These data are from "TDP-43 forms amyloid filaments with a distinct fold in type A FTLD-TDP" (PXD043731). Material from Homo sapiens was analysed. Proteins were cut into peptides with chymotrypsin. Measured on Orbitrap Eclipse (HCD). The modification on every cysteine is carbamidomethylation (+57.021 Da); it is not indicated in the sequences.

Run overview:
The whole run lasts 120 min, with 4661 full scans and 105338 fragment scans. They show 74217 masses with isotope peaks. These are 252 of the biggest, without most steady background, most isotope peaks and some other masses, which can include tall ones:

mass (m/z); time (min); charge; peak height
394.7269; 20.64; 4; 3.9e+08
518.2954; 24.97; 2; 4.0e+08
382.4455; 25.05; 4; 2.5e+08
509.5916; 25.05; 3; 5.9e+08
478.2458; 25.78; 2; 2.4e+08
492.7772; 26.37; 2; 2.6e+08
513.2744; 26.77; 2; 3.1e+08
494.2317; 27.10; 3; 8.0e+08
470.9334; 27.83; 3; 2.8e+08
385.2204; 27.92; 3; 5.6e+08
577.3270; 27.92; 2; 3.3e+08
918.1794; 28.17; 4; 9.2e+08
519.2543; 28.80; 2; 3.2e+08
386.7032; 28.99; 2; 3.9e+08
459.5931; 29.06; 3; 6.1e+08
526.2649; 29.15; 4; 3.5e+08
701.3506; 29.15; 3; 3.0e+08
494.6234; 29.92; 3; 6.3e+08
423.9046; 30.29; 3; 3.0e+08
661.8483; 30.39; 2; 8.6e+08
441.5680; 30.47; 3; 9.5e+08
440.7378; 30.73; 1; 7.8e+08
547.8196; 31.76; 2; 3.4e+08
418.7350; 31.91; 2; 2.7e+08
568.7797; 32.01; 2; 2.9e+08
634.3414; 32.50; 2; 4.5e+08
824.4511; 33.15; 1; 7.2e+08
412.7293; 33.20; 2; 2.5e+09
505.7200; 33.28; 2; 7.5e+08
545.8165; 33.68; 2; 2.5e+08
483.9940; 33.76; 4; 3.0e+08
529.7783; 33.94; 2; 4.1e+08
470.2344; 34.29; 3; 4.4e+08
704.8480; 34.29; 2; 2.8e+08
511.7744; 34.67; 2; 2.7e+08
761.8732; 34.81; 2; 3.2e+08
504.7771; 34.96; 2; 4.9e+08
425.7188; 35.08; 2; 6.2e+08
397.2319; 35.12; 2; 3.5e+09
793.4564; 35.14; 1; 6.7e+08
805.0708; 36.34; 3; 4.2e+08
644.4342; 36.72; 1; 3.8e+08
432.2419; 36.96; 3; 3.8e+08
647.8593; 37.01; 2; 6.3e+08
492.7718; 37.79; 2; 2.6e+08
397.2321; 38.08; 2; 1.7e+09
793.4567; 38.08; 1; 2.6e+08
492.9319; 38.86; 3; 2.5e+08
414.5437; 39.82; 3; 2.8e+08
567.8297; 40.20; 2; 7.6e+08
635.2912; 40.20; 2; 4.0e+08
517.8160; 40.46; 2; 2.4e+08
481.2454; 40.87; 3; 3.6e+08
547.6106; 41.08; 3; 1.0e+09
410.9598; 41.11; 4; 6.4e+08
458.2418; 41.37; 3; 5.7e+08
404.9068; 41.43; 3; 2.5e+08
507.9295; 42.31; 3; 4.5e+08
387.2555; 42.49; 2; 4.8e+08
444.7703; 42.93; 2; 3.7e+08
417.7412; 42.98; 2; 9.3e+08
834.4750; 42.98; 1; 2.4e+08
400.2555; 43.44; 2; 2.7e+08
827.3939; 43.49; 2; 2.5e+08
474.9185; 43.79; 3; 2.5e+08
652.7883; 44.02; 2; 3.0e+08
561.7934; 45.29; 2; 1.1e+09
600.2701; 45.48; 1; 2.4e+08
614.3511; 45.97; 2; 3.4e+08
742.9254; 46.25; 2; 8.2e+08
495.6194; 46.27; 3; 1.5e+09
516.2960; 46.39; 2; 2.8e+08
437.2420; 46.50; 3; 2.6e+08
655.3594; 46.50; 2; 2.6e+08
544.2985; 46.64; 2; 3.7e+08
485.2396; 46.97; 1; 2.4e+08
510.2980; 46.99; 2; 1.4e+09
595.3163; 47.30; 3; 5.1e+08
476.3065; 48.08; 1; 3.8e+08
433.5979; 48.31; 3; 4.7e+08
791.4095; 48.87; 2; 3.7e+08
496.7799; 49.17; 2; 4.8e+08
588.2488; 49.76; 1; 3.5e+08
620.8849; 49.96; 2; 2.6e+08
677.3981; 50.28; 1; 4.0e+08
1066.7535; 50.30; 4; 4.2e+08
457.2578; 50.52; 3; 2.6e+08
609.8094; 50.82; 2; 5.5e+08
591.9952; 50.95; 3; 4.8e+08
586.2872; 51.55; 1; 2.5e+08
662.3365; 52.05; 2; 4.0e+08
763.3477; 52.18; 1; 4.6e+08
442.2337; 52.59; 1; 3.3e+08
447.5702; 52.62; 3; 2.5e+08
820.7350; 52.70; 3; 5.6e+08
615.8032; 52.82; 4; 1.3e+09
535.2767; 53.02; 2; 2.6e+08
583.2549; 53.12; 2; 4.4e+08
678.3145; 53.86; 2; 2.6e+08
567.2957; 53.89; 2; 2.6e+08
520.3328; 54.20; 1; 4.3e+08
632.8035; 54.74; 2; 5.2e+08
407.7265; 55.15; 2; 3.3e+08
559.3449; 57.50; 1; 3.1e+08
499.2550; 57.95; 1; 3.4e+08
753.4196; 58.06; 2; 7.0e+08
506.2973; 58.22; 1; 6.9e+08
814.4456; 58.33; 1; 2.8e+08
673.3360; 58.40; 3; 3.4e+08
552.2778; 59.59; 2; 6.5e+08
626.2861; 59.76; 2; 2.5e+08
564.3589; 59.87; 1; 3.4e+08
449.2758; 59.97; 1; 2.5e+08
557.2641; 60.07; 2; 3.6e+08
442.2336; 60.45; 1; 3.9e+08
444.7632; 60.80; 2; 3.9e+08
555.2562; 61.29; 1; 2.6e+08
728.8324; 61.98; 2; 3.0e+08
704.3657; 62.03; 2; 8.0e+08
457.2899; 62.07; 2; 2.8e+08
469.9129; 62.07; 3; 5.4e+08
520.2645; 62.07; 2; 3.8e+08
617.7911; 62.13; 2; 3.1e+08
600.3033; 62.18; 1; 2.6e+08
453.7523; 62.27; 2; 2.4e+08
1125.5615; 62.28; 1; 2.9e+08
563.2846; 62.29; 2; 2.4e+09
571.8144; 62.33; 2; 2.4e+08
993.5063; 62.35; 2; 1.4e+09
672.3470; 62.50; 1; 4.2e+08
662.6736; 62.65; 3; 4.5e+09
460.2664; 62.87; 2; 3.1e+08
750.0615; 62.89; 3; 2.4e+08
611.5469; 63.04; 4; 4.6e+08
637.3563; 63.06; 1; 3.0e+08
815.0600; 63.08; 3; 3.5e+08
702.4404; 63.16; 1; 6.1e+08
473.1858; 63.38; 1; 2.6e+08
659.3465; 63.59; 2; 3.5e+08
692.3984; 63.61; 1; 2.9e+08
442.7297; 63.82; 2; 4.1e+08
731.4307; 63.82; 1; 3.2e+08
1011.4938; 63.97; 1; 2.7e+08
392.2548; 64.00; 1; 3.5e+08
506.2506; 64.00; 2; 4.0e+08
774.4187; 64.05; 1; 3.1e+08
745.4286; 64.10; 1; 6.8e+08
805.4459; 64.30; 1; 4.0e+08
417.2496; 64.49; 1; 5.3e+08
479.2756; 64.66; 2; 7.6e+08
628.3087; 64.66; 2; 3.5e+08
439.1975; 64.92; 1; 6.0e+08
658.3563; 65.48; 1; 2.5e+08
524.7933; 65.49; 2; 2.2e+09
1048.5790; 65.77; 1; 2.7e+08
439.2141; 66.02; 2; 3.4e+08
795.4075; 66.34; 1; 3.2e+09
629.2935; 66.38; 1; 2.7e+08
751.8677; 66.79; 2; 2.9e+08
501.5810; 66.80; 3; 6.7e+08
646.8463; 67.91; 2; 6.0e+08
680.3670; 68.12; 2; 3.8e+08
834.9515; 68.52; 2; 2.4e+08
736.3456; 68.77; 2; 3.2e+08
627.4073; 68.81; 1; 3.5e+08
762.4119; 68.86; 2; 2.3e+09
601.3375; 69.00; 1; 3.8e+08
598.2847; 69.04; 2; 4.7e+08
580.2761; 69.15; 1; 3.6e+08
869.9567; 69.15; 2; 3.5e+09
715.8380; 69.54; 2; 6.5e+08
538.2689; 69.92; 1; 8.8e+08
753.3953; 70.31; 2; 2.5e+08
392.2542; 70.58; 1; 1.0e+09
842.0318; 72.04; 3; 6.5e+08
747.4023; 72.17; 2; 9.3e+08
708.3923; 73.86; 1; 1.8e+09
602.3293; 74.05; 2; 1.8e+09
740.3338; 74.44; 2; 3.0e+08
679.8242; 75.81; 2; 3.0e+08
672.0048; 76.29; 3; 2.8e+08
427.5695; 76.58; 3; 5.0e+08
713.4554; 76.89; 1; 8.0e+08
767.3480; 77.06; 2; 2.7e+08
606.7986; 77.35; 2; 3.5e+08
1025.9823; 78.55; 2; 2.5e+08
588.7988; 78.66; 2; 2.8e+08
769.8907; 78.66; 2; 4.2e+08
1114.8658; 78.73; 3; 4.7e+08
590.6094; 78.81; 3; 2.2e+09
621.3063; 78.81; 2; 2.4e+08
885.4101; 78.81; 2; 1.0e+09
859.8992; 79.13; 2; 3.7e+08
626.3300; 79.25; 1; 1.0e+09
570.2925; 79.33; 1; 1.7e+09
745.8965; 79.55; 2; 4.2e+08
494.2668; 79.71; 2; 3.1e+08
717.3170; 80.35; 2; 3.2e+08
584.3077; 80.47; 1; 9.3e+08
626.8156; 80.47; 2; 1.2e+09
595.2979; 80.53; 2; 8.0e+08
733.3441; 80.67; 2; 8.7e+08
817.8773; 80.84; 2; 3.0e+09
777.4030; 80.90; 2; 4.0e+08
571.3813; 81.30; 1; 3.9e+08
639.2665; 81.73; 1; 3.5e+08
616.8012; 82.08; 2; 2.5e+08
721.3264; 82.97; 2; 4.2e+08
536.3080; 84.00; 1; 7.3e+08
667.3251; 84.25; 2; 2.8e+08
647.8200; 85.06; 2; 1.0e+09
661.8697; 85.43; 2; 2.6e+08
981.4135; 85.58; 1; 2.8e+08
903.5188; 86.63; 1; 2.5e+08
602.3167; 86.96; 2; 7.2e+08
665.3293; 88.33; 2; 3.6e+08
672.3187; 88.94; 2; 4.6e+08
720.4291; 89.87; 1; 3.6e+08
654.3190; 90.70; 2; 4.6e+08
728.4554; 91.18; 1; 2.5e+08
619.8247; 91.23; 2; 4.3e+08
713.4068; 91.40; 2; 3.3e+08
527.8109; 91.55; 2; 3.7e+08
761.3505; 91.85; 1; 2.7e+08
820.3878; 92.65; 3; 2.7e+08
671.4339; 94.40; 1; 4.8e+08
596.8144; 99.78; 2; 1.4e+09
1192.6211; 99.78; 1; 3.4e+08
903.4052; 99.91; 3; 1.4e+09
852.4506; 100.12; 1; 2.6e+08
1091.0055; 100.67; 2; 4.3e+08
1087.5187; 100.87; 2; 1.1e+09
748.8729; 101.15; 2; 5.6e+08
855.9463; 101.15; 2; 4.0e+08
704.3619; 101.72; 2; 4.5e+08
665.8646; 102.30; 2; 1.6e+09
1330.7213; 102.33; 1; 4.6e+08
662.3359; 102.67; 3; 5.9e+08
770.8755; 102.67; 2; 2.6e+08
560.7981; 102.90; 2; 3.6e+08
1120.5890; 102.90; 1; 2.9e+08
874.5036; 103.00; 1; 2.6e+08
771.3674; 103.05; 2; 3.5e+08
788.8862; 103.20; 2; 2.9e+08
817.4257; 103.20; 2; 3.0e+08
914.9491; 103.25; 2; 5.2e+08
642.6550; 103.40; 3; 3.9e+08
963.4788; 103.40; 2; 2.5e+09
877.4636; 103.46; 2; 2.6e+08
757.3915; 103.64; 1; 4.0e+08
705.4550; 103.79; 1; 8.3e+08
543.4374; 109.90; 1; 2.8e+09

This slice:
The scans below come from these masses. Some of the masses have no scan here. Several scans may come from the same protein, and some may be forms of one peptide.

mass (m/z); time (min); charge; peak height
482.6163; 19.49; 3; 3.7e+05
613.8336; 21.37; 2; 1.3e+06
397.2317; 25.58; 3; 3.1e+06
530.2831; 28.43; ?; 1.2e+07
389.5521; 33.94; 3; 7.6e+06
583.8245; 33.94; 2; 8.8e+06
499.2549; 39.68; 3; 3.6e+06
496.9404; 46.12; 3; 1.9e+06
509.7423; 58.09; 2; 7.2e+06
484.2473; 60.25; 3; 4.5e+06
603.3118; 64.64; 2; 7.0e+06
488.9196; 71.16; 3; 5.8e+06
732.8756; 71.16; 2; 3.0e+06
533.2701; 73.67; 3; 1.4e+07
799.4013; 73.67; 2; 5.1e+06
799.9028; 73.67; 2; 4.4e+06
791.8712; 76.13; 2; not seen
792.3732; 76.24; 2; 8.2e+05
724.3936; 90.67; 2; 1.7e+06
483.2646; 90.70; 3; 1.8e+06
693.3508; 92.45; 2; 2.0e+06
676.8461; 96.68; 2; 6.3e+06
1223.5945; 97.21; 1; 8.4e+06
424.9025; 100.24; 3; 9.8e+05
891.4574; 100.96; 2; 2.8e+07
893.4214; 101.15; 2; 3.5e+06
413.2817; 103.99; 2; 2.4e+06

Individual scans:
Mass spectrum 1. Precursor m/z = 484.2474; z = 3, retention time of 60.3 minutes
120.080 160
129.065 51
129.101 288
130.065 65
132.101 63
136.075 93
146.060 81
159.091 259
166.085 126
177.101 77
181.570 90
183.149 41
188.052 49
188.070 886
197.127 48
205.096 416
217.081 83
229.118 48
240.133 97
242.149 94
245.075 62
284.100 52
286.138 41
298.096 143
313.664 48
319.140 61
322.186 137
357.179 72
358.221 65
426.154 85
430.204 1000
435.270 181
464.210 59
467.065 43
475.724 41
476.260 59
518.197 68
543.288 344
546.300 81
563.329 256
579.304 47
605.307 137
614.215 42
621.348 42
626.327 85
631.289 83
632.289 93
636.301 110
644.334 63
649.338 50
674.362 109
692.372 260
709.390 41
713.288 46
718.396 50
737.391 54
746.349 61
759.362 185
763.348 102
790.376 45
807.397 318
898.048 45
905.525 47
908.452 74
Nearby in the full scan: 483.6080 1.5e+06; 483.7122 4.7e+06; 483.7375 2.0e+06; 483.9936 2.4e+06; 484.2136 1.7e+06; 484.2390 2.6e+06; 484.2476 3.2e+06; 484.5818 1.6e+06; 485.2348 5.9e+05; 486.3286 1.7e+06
Fragment annotation:
- 120.080: imm(F)
- 166.085: y1
- 217.081: internal-TD
- 229.118: internal-DL
- 242.149: internal-QI
- 245.075: internal-DE
- 313.664: b6-H2O++
- 322.186: y2
- 430.204: b4
- 435.270: y3
- 543.288: b5
- 546.300: y4-NH3
- 563.329: y4
- 626.327: b6-H2O
- 644.334: b6
- 674.362: y5-H2O
- 692.372: y5
- 759.362: b7
- 790.376: y6-NH3
- 807.397: y6
- 908.452: y7
ID: RGTDLTDEQIRF, 99%
Source protein: RNA-binding protein 12B (RBM12B, Q8IXT5)

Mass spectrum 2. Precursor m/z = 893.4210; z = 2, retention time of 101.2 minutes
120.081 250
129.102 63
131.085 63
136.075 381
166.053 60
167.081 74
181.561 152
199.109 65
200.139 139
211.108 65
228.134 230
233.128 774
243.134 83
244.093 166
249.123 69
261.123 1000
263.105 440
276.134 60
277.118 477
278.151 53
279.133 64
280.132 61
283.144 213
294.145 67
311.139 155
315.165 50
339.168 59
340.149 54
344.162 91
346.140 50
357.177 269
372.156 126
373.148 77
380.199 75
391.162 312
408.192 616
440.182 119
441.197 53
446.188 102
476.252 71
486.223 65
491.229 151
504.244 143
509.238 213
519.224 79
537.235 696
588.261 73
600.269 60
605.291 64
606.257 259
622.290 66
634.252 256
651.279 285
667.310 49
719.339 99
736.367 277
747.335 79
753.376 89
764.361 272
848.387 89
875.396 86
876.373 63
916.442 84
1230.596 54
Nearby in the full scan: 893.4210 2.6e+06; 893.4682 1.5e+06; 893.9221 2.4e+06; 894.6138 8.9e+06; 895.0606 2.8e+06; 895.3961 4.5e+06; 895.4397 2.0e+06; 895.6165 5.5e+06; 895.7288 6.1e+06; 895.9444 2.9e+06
Fragment annotation:
- 120.081: imm(F)
- 136.075: imm(Y)
- 263.105: y2-NH3
- 280.132: y2
- 391.162: y3-H2O
- 446.188: b4
- 622.290: b6-H2O
- 753.376: b7
- 916.442: b8
- 1230.596: b12
ID: DSKDPPIYSVGAFENF, 90%
Source protein: RNA-binding protein 12B (RBM12B, Q8IXT5)

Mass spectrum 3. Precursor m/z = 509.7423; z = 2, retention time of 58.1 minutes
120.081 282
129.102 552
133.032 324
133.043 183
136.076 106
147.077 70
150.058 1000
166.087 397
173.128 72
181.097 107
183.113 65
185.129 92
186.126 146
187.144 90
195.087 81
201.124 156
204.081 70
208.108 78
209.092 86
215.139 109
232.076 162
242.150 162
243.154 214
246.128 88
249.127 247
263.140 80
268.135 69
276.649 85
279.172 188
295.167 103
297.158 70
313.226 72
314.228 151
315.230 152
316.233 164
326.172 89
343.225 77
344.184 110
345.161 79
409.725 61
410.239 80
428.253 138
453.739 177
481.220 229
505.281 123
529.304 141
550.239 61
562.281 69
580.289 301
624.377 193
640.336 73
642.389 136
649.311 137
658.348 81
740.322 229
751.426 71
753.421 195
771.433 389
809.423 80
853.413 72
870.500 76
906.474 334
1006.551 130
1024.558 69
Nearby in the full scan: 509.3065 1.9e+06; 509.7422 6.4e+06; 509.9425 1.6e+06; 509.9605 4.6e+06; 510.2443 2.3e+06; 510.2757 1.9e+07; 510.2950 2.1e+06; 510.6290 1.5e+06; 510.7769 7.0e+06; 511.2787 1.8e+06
Fragment annotation:
- 120.081: imm(F)
- 133.043: imm(C(cam))
- 166.087: y1
- 195.087: b2
- 279.172: y2
- 481.220: b5
- 562.281: b6-H2O
- 580.289: b6
- 649.311: y5-NH3
- 740.322: b7
- 853.413: b8
ID: GHTGQVCLF, 99%
Source protein: Arf-GAP with coiled-coil, ANK repeat and PH domain-containing protein 2 (ACAP2, Q15057)

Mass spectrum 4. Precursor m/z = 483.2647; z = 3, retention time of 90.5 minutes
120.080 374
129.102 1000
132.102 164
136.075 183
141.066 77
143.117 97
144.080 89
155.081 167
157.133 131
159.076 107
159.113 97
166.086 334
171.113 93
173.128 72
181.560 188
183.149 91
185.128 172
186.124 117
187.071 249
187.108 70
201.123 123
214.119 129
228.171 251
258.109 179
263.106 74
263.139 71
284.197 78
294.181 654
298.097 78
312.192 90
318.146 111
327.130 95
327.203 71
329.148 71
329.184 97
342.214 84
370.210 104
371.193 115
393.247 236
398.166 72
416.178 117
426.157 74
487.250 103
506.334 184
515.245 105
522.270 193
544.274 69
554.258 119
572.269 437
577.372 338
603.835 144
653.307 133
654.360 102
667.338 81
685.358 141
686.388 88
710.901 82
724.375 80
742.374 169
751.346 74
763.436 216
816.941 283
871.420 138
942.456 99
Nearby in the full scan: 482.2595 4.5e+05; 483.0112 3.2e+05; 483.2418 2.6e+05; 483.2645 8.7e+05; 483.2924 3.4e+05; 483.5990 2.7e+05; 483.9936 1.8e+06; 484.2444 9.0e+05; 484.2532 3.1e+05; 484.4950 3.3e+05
Fragment annotation:
- 120.080: imm(F)
- 166.086: y1
- 214.119: internal-GVG
- 258.109: internal-GEA
- 284.197: internal-ALV
- 294.181: y2
- 327.203: internal-GVGL
- 342.214: internal-KGVG
- 371.193: internal-LGEA
- 393.247: y3
- 398.166: b4-H2O
- 416.178: b4
- 487.250: a5
- 506.334: y4
- 515.245: b5
- 544.274: a6
- 554.258: b6-H2O
- 572.269: b6
- 577.372: y5
- 667.338: b7-H2O
- 685.358: b7
- 742.374: b8
- 763.436: y7
- 871.420: b9
- 942.456: b10
ID: DDKGVGLGEALVKF, 99%
Source protein: RNA-binding protein 12B (RBM12B, Q8IXT5)

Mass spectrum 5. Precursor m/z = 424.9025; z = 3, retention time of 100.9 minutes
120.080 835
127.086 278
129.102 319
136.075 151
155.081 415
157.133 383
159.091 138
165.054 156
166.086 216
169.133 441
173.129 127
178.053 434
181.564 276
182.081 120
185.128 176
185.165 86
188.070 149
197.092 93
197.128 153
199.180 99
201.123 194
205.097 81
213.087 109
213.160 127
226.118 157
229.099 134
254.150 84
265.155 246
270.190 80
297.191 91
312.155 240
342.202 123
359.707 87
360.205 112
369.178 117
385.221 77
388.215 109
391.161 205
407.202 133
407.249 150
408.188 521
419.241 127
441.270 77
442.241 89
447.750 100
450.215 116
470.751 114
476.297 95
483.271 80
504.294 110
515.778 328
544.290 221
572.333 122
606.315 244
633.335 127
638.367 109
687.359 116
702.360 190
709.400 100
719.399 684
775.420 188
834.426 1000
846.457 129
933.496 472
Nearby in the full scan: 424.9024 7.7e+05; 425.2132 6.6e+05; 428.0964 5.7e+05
Fragment annotation:
- 120.080: imm(F)
- 157.133: a2
- 166.086: y1
- 185.128: b2
- 226.118: internal-AGP
- 254.150: internal-GPV
- 312.155: internal-PVD
- 360.205: y5++
- 369.178: internal-GPVD
- 385.221: internal-DIR
- 407.249: internal-IRH
- 450.215: y3
- 515.778: y8++
- 544.290: y9++
- 606.315: y4
- 719.399: y5
- 834.426: y6
- 933.496: y7
ID: IAGPVDIRHFF with an M+1 precursor, 99%
Source protein: RNA-binding protein 12B (RBM12B, Q8IXT5)

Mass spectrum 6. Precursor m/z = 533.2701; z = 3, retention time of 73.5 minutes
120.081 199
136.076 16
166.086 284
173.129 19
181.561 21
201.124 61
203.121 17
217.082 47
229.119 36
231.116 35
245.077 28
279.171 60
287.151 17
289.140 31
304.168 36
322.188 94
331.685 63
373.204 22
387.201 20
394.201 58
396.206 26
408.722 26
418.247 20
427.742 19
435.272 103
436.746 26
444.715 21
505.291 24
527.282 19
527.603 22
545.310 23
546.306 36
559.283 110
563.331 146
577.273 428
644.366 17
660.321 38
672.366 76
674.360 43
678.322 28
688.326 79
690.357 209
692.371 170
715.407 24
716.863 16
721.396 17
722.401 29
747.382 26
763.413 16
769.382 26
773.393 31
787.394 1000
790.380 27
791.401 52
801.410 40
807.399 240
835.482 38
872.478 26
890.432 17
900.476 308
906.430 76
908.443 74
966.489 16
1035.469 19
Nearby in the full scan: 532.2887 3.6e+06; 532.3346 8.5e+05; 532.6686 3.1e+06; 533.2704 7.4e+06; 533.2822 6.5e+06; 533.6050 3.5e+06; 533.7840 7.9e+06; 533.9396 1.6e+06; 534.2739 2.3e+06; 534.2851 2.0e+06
Against scan 1, the neutral mass is about 147.07 Da heavier. Recurring here: that scan's y1, y2, y3, y4, y5, y6 and y7. Shifted by that mass: scan 1's b4 to 577.273 (b5 here), b5 to 690.357 (b6 here), b6 to 791.401 (b7 here), b7 to 906.430 (b8 here).
Fragment annotation:
- 120.081: imm(F)
- 166.086: y1
- 201.124: internal-DL-CO
- 217.082: internal-TD
- 229.119: internal-DL
- 245.077: internal-DE
- 287.151: b2-NH3
- 289.140: b5++
- 322.188: y2
- 387.201: b7-H2O++
- 396.206: b7++
- 418.247: y3-NH3
- 435.272: y3
- 444.715: b8-H2O++
- 546.306: y4-NH3
- 563.331: y4
- 577.273: b5
- 674.360: y5-H2O
- 690.357: b6
- 692.371: y5
- 716.863: b12++
- 763.413: a7
- 773.393: b7-H2O
- 790.380: y6-NH3
- 791.401: b7
- 807.399: y6
- 890.432: y7-H2O
- 906.430: b8
- 908.443: y7
- 1035.469: b9
ID: FRGTDLTDEQIRF, 99%
Source protein: RNA-binding protein 12B (RBM12B, Q8IXT5)

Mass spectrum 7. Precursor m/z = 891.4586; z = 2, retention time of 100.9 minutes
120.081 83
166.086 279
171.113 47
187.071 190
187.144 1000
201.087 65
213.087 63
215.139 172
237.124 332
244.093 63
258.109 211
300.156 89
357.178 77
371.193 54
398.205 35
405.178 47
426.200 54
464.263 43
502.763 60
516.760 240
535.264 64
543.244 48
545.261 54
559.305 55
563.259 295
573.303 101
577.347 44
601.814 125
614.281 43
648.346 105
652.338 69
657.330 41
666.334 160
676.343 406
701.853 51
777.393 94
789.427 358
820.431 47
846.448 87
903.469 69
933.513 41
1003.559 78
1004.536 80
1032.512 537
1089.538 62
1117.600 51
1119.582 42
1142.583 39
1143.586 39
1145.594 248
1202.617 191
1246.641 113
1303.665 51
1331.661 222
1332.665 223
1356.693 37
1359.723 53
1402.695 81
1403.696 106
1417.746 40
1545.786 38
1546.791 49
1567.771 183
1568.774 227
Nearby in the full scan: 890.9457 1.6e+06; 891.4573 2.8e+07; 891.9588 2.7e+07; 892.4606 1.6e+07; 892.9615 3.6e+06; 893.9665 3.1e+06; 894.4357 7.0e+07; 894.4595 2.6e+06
Fragment annotation:
- 120.081: imm(F)
- 166.086: y1
- 187.144: a2
- 215.139: b2
- 237.124: y2
- 244.093: internal-GGE
- 258.109: internal-GEA
- 300.156: internal-GEI
- 357.178: internal-IGGE
- 371.193: internal-IGEA
- 405.178: y4-H2O
- 426.200: internal-PDGGV
- 559.305: b12++
- 563.259: internal-PDGGVH
- 777.393: b8
- 1003.559: b10
- 1117.600: b12
- 1142.583: y11
- 1143.586: y11 13C
- 1246.641: b13
- 1359.723: b14
- 1545.786: b16
- 1546.791: b16 13C
- 1567.771: y16
- 1568.774: y16 13C
ID: TIPDGGVHIIGGEIGEAF, 99%
Source protein: RNA-binding protein 12B (RBM12B, Q8IXT5)

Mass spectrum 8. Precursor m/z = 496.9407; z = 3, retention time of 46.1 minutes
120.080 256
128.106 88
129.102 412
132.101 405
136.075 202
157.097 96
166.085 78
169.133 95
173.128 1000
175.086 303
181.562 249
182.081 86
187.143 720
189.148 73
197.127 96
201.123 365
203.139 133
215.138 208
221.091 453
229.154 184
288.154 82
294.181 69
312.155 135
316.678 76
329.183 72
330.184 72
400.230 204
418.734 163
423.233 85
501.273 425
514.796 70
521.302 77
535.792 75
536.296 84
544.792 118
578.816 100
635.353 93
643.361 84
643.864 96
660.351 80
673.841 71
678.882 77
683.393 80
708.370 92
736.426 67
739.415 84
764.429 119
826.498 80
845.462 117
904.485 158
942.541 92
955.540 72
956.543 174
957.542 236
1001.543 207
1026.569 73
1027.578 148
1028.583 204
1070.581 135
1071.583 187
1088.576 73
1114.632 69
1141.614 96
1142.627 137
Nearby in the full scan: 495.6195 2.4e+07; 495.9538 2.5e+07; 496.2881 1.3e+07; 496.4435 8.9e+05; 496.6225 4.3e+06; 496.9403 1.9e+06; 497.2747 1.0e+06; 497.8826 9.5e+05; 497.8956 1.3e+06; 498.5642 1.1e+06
Fragment annotation:
- 120.080: imm(F)
- 166.085: y1
- 173.128: a2
- 201.123: b2
- 288.154: b3
- 294.181: y2
- 501.273: y8++
- 535.792: y9-H2O++
- 536.296: y9-H2O++ 13C
- 544.792: y9++
- 708.370: internal-PPEQQK
- 904.485: y7
- 1001.543: y8
- 1088.576: y9
ID: SISLSPPEQQKKF, 99%
Source protein: Arf-GAP with coiled-coil, ANK repeat and PH domain-containing protein 2 (ACAP2, Q15057)

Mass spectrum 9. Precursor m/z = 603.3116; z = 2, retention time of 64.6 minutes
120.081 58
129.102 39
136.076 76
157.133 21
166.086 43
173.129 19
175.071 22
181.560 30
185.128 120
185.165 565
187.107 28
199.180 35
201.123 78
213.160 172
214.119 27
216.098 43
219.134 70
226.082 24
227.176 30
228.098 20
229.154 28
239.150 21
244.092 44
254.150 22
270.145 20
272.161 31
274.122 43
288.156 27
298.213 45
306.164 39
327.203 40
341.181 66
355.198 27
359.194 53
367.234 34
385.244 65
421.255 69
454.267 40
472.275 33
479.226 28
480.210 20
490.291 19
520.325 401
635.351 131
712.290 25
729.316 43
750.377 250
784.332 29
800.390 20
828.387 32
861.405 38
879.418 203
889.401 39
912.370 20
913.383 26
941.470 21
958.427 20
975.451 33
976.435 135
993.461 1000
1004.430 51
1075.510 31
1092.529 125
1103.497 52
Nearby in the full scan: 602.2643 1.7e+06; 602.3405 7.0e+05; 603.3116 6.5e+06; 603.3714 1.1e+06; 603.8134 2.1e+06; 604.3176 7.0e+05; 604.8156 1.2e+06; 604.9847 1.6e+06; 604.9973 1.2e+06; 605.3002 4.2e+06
Fragment annotation:
- 120.081: imm(F)
- 166.086: y1
- 185.165: a2
- 213.160: b2
- 214.119: internal-VN
- 216.098: internal-NE-CO
- 226.082: internal-NE-H2O
- 244.092: internal-NE
- 327.203: b3
- 421.255: y3
- 520.325: y4
- 635.351: y5
- 750.377: y6
- 861.405: y7-H2O
- 879.418: y7
- 941.470: b8
- 975.451: y8-H2O
- 976.435: y8-NH3
- 993.461: y8
- 1075.510: y9-NH3
- 1092.529: y9
ID: LVNEDDVRVF, 99%
Source protein: RNA-binding protein 12B (RBM12B, Q8IXT5)

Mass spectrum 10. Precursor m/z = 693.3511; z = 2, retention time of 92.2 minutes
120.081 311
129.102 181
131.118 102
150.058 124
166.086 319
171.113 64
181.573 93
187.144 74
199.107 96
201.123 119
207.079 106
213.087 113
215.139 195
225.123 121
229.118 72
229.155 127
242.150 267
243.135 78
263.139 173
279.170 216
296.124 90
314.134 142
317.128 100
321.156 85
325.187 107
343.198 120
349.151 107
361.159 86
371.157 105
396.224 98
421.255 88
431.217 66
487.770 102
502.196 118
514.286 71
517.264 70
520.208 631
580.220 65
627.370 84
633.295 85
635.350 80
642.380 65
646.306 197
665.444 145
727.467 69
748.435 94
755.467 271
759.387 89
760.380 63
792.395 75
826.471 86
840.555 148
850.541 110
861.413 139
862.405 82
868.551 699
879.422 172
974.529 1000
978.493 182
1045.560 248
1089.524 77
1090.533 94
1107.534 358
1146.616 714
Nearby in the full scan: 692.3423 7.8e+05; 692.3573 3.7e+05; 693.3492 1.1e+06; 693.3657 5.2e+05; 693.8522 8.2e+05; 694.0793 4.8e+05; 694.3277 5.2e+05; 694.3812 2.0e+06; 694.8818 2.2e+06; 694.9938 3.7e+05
Fragment annotation:
- 120.081: imm(F)
- 166.086: y1
- 279.170: y2
- 321.156: a4
- 349.151: b4
- 792.395: b8
- 861.413: b9-H2O
- 862.405: b9-NH3
- 879.422: b9
- 978.493: b10
- 1089.524: b11-H2O
- 1090.533: b11-H2O 13C
- 1107.534: b11
ID: SGGFIKDSSVELF, 99%
Source protein: RNA-binding protein 12B (RBM12B, Q8IXT5)

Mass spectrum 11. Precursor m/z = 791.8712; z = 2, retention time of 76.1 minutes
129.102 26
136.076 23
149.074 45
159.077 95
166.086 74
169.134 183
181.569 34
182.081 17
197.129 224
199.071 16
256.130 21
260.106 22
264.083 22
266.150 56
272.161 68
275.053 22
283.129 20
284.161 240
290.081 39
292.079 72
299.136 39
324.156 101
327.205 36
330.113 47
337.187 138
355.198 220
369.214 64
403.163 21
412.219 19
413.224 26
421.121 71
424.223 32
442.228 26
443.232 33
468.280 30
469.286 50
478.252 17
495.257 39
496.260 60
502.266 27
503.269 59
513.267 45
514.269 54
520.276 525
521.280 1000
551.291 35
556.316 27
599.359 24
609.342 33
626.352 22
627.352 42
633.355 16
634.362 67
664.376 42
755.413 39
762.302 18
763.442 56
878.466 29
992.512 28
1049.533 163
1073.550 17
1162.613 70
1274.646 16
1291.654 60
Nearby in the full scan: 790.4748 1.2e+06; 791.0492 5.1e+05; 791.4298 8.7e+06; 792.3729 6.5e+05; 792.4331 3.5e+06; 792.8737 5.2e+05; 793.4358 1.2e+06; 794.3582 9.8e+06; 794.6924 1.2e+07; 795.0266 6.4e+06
Fragment annotation:
- 136.076: imm(Y)
- 182.081: y1
- 264.083: a2
- 292.079: b2
- 421.121: b3
- 551.291: y4
- 664.376: y5
- 763.442: y6
- 878.466: y7
- 992.512: y8
- 1049.533: y9
- 1162.613: y10
- 1274.646: y11-NH3
- 1291.654: y11
ID: MCELGNDVINRVY, 90%
Source protein: Arf-GAP with coiled-coil, ANK repeat and PH domain-containing protein 2 (ACAP2, Q15057)

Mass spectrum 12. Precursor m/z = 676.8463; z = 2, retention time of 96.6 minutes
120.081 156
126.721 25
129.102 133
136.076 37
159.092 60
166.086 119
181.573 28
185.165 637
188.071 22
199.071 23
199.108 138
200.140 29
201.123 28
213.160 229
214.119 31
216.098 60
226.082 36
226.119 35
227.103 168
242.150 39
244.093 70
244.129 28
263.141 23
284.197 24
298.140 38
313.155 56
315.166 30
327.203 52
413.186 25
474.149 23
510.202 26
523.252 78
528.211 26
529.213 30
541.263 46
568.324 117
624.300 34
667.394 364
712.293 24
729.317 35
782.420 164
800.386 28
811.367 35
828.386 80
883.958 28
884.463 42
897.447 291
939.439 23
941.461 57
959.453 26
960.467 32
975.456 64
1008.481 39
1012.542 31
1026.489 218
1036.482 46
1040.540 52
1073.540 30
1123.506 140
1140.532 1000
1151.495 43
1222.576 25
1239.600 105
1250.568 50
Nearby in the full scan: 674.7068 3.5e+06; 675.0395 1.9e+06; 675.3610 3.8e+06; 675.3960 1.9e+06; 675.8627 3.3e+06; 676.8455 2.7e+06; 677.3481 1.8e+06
Compared with scan 9, this peptide measures about 147.07 Da heavier. Recurring here: scan 9's b2, b3, b8 and y1. Shifted by that mass: that scan's y3 to 568.324 (y4 here), y4 to 667.394 (y5 here), y5 to 782.420 (y6 here), y6 to 897.447 (y7 here), y7 to 1026.489 (y8 here).
Fragment annotation:
- 120.081: imm(F)
- 166.086: y1
- 185.165: a2
- 213.160: b2
- 214.119: internal-VN
- 216.098: internal-NE-CO
- 226.082: internal-NE-H2O
- 244.093: internal-NE
- 313.155: y2
- 327.203: b3
- 474.149: internal-NEDD
- 568.324: y4
- 667.394: y5
- 782.420: y6
- 897.447: y7
- 941.461: b8
- 1008.481: y8-H2O
- 1012.542: a9
- 1026.489: y8
- 1040.540: b9
- 1123.506: y9-NH3
- 1140.532: y9
- 1222.576: y10-NH3
- 1239.600: y10
ID: LVNEDDVRVFF, 99%
Source protein: RNA-binding protein 12B (RBM12B, Q8IXT5)

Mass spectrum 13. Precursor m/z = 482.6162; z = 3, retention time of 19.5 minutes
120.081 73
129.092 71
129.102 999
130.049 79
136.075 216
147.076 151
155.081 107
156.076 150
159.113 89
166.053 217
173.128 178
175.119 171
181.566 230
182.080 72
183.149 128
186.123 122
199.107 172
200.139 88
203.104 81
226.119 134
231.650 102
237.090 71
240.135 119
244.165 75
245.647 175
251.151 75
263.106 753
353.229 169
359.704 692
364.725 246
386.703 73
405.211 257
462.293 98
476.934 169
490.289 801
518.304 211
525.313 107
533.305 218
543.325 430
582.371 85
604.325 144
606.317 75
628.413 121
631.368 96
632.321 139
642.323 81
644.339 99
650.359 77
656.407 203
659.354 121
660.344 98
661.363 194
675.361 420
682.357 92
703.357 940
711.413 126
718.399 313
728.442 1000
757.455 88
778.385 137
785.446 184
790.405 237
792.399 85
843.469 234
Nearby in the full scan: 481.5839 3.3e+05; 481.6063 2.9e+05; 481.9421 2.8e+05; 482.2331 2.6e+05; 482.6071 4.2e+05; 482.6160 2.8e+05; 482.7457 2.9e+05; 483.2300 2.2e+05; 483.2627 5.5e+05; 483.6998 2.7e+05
Fragment annotation:
- 130.049: y1-NH3
- 147.076: y1
- 245.647: b4++
- 353.229: b3
- 359.704: b6++
- 364.725: y6++
- 462.293: a4
- 490.289: b4
- 518.304: y4
- 582.371: internal-PISRK
- 659.354: internal-PVHIDP
- 711.413: y6-NH3
- 718.399: b6
- 728.442: y6
- 843.469: y7
ID: RPVHIDPISRKQ, 99%
Source protein: RNA-binding protein 12B (RBM12B, Q8IXT5)

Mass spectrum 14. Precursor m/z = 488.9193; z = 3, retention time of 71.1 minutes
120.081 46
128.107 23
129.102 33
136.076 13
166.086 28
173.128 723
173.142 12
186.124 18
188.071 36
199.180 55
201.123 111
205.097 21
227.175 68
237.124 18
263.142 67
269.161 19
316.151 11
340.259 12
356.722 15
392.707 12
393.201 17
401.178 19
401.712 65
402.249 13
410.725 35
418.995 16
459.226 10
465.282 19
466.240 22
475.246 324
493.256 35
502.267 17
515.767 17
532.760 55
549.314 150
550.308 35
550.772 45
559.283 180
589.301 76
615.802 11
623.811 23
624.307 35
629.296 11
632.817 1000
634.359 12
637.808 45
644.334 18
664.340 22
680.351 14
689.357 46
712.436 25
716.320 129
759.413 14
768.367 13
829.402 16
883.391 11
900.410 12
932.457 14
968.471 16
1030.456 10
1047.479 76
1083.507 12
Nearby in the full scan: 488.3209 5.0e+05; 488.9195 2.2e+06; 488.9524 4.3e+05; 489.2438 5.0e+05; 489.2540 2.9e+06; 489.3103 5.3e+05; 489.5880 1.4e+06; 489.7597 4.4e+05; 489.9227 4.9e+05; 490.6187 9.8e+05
Fragment annotation:
- 120.081: imm(F)
- 166.086: y1
- 173.128: a2
- 201.123: b2
- 316.151: internal-SID
- 393.201: y9+++
- 401.178: internal-DER
- 410.725: y6++
- 466.240: y7-H2O++
- 475.246: y7++
- 532.760: y8++
- 549.314: y4
- 589.301: y9++
- 623.811: y10-H2O++
- 624.307: y10-NH3++
- 632.817: y10++
- 664.340: y5
- 680.351: y11-H2O++
- 689.357: y11++
- 932.457: y7-NH3
- 1047.479: y8-NH3
ID: SLSIDERDLRNF, 99%
Source protein: RNA-binding protein 12B (RBM12B, Q8IXT5)

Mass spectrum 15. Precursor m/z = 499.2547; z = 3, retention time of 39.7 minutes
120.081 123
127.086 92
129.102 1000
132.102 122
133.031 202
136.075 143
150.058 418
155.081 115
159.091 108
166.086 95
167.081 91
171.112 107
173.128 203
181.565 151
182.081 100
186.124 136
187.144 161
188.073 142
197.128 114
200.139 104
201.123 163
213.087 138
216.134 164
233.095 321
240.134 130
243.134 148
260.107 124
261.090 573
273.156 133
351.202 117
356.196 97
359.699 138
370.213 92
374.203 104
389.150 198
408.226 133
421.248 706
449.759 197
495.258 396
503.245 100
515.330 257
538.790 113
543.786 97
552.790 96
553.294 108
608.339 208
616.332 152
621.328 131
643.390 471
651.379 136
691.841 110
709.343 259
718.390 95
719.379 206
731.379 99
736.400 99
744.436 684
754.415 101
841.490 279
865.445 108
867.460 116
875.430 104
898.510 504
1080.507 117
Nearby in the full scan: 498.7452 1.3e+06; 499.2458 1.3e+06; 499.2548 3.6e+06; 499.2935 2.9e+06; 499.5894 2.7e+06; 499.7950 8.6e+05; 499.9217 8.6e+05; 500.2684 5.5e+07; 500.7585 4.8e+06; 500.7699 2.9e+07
Fragment annotation:
- 150.058: y1
- 173.128: a2
- 201.123: b2
- 261.090: y2-H2O
- 543.786: b10-H2O++
- 552.790: b10++
- 553.294: b10++ 13C
- 616.332: b6
- 621.328: y5
- 691.841: y12++
- 731.379: y6-H2O
- 875.430: b8
- 1080.507: y9
ID: LSSKAEMQKTIEM, 99%
Source protein: RNA-binding protein 12B (RBM12B, Q8IXT5)

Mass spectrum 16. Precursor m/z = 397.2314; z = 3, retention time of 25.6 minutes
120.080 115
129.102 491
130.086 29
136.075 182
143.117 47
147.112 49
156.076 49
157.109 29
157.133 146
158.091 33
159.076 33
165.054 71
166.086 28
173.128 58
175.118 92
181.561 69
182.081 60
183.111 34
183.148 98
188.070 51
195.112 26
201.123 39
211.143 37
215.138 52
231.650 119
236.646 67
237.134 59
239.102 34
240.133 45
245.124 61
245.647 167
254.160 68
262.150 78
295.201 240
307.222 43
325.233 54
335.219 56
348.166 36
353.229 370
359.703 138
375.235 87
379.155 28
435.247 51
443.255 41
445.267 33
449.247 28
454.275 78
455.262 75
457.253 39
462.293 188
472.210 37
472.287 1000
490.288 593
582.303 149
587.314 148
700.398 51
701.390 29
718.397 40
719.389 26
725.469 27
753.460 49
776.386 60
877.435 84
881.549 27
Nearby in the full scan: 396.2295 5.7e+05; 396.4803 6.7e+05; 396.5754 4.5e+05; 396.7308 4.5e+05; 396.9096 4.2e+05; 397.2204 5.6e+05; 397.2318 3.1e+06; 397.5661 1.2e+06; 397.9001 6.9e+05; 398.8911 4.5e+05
Compared with scan 13, this peptide measures about 256.15 Da lighter. The peaks in common include that scan's b3, b4, b4++, b6 and b6++. Moved by the same mass, divided by the ion's charge: that scan's y4 to 262.150 (y2 here), y6 to 472.287 (y4 here), y6++ to 236.646 (y4++ here), y7 to 587.314 (y5 here).
Fragment annotation:
- 157.109: y1-H2O
- 158.091: y1-NH3
- 173.128: internal-IS-CO
- 175.118: y1
- 183.111: internal-IS-H2O
- 183.148: internal-PI-CO
- 201.123: internal-IS
- 211.143: internal-PI
- 236.646: y4++
- 237.134: b2-NH3
- 245.124: y2-NH3
- 245.647: b4++
- 254.160: b2
- 262.150: y2
- 325.233: a3
- 335.219: b3-H2O
- 353.229: b3
- 359.703: b6++
- 375.235: y3
- 454.275: y4-H2O
- 455.262: y4-NH3
- 462.293: a4
- 472.287: y4
- 490.288: b4
- 587.314: y5
- 700.398: y6
- 718.397: b6
ID: RPVHIDPISR, 99%
Source protein: RNA-binding protein 12B (RBM12B, Q8IXT5)

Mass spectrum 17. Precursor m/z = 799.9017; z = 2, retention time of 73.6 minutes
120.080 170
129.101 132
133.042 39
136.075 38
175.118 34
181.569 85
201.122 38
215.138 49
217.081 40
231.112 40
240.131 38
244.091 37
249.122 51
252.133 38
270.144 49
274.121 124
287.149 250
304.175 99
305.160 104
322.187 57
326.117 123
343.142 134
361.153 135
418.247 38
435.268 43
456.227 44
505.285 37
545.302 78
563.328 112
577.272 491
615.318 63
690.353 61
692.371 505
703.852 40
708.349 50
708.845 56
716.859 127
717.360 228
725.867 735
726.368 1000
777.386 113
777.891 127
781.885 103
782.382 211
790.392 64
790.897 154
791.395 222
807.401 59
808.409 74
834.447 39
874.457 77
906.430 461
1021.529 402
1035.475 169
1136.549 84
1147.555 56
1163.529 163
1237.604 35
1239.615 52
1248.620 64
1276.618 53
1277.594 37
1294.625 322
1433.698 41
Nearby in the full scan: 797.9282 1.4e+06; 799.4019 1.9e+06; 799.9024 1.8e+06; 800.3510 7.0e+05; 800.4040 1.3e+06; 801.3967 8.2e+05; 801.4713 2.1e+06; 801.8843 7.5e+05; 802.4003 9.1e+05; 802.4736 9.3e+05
Fragment annotation:
- 120.080: imm(F)
- 215.138: internal-LT
- 217.081: internal-TD
- 287.149: b2-NH3
- 304.175: b2
- 305.160: y2-NH3
- 322.187: y2
- 418.247: y3-NH3
- 435.268: y3
- 563.328: y4
- 577.272: b5
- 690.353: b6
- 692.371: y5
- 708.349: b12-NH3++
- 708.845: b12-NH3++ 13C
- 716.859: b12++
- 717.360: y12-NH3++
- 725.867: y12++
- 726.368: y12++ 13C
- 790.392: p-H2O++
- 790.897: p-H2O++ 13C
- 791.395: b7
- 807.401: y6
- 808.409: y6 13C
- 906.430: b8
- 1021.529: y8
- 1035.475: b9
- 1136.549: y9
- 1163.529: b10
- 1237.604: y10
- 1248.620: a11
- 1276.618: b11
- 1277.594: y11-NH3
- 1294.625: y11
- 1433.698: y12-NH3
ID: FRGTDLTDEQIRF with an M+1 precursor, 99%
Source protein: RNA-binding protein 12B (RBM12B, Q8IXT5)

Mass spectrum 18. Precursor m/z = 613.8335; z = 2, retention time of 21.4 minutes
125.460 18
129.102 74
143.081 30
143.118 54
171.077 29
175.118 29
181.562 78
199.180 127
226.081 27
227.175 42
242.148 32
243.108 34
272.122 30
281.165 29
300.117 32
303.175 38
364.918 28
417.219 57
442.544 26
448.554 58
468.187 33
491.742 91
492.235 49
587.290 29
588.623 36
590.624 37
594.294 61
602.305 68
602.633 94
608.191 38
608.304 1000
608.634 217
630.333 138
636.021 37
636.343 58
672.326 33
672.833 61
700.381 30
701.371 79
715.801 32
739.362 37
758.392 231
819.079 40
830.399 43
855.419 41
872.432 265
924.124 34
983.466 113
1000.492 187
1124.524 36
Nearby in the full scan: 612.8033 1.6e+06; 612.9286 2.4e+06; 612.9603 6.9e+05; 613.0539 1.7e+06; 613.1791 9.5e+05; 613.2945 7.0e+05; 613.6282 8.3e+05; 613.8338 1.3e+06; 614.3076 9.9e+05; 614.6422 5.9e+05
Fragment annotation:
- 175.118: y1
- 199.180: a2
- 227.175: b2
- 243.108: internal-NGA
- 303.175: y2
- 417.219: y3
- 492.235: y9-NH3++
- 630.333: y5
- 701.371: y6
- 758.392: y7
- 855.419: y8-NH3
- 872.432: y8
- 983.466: y9-NH3
- 1000.492: y9
ID: LLQNGANVNQR, 99%
Source protein: Arf-GAP with coiled-coil, ANK repeat and PH domain-containing protein 2 (ACAP2, Q15057)

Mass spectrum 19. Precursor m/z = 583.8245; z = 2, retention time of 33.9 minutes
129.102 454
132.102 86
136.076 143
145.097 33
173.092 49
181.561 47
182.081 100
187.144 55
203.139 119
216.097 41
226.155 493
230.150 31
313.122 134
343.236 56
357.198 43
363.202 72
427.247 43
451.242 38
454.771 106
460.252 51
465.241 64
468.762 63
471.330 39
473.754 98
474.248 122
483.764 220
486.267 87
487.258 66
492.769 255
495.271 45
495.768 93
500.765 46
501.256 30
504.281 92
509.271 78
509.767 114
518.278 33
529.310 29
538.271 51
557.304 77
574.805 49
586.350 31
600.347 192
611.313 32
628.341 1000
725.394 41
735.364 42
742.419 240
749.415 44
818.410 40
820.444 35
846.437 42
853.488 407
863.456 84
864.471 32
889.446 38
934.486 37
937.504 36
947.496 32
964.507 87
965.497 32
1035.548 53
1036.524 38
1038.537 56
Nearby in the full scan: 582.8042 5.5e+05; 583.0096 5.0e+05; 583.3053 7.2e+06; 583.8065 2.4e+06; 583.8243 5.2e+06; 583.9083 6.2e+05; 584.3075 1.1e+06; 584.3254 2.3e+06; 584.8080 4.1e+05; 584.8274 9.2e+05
Fragment annotation:
- 132.102: y1
- 136.076: imm(Y)
- 203.139: y2
- 230.150: b2
- 343.236: b3
- 460.252: y8-H2O++
- 471.330: b4
- 473.754: b8-H2O++
- 474.248: b8-NH3++
- 509.271: b9-H2O++
- 509.767: b9-NH3++
- 518.278: b9++
- 586.350: b5
- 749.415: b6
- 846.437: b7-NH3
- 863.456: b7
- 937.504: y8
- 947.496: b8-NH3
- 964.507: b8
- 1035.548: b9
- 1038.537: y9
ID: KTLKDYNTAL, 99%
Source protein: RNA-binding protein 12B (RBM12B, Q8IXT5)

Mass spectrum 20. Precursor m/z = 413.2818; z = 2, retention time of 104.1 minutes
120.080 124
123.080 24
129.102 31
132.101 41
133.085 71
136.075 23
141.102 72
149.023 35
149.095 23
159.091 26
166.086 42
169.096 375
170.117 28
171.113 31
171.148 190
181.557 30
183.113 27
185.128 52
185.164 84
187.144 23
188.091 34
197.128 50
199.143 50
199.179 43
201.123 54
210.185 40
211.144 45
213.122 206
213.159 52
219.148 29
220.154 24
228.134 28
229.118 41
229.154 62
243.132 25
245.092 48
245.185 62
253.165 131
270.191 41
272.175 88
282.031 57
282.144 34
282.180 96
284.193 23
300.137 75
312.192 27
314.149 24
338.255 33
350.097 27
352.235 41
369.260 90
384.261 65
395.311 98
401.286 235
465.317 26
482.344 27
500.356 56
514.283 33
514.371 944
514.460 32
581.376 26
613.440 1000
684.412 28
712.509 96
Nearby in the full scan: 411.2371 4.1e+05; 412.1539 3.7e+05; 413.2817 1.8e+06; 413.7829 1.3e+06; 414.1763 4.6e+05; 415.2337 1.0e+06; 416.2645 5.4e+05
Fragment annotation:
- 132.101: y1
- 171.148: internal-VV-CO
- 185.128: a2
- 185.164: internal-VI-CO
- 199.143: internal-VV
- 213.122: b2
- 213.159: internal-VI
- 245.185: y2
- 270.191: internal-IR
- 284.193: a3
- 312.192: b3
- 369.260: internal-VIR
- 384.261: y3-NH3
- 401.286: y3
- 482.344: internal-VIRL
- 514.371: y4
- 581.376: b5
- 613.440: y5
- 712.509: y6
ID: (+42.01)-AVVIRLL, 99%
Source protein: RNA-binding protein 12B (RBM12B, Q8IXT5)

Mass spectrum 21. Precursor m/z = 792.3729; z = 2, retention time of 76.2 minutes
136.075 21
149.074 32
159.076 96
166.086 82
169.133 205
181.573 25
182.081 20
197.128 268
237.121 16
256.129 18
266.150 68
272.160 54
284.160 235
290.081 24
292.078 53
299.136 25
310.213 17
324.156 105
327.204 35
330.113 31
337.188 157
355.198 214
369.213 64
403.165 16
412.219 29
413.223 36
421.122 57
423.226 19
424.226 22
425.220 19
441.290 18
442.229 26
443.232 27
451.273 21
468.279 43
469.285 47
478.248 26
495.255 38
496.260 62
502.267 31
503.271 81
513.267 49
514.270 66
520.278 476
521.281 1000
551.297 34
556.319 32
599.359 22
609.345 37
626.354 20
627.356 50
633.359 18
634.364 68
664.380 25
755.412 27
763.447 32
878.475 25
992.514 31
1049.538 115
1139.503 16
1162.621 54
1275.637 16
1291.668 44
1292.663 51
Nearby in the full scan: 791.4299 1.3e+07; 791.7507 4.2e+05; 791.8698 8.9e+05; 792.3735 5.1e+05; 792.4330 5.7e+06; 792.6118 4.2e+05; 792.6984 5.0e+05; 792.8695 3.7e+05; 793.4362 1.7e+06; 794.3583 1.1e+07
Fragment annotation:
- 136.075: imm(Y)
- 182.081: y1
- 292.078: b2
- 421.122: b3
- 551.297: y4
- 664.380: y5
- 763.447: y6
- 878.475: y7
- 992.514: y8
- 1049.538: y9
- 1162.621: y10
- 1291.668: y11
- 1292.663: y11 13C
ID: MCELGNDVINRVY with an M+1 precursor, 90%
Source protein: Arf-GAP with coiled-coil, ANK repeat and PH domain-containing protein 2 (ACAP2, Q15057)

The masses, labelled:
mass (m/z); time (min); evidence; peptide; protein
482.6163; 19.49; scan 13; RPVHIDPISRKQ; RBM12B
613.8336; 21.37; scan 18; LLQNGANVNQR; ACAP2
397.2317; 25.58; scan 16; RPVHIDPISR; RBM12B
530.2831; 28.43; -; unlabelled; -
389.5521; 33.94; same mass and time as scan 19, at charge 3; KTLKDYNTAL; RBM12B
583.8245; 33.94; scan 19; KTLKDYNTAL; RBM12B
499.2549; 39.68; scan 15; LSSKAEMQKTIEM; RBM12B
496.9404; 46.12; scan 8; SISLSPPEQQKKF; ACAP2
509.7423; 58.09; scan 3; GHTGQVCLF; ACAP2
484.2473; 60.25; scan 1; RGTDLTDEQIRF; RBM12B
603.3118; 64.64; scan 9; LVNEDDVRVF; RBM12B
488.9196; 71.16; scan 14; SLSIDERDLRNF; RBM12B
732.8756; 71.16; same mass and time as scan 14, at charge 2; SLSIDERDLRNF; RBM12B
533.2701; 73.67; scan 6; FRGTDLTDEQIRF; RBM12B
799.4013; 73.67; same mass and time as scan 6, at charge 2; FRGTDLTDEQIRF; RBM12B
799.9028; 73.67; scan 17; FRGTDLTDEQIRF with an M+1 precursor; RBM12B
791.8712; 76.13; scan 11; MCELGNDVINRVY; ACAP2
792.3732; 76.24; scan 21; MCELGNDVINRVY with an M+1 precursor; ACAP2
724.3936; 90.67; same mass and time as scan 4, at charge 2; DDKGVGLGEALVKF; RBM12B
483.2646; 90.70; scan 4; DDKGVGLGEALVKF; RBM12B
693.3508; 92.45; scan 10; SGGFIKDSSVELF; RBM12B
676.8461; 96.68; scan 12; LVNEDDVRVFF; RBM12B
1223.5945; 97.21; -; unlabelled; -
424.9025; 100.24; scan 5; IAGPVDIRHFF with an M+1 precursor; RBM12B
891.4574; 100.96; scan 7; TIPDGGVHIIGGEIGEAF; RBM12B
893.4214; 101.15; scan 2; DSKDPPIYSVGAFENF; RBM12B
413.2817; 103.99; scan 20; (+42.01)-AVVIRLL; RBM12B

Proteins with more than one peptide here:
- Scans 1, 2, 4, 5, 6, 7, 9, 10, 12, 13, 14, 15, 16, 17, 19 and 20: 15 peptides of RNA-binding protein 12B (RBM12B, Q8IXT5). These scans cover residues 2-8, 13-23, 27-44, 60-85, 165-175, 292-316, 332-341, 351-362, 435-448 and 512-527 of its 1001 residues.
- Scans 3, 8, 11, 18 and 21: 4 peptides of Arf-GAP with coiled-coil, ANK repeat and PH domain-containing protein 2 (ACAP2, Q15057). These scans cover residues 467-479, 517-529, 660-670 and 685-693 of its 778 residues.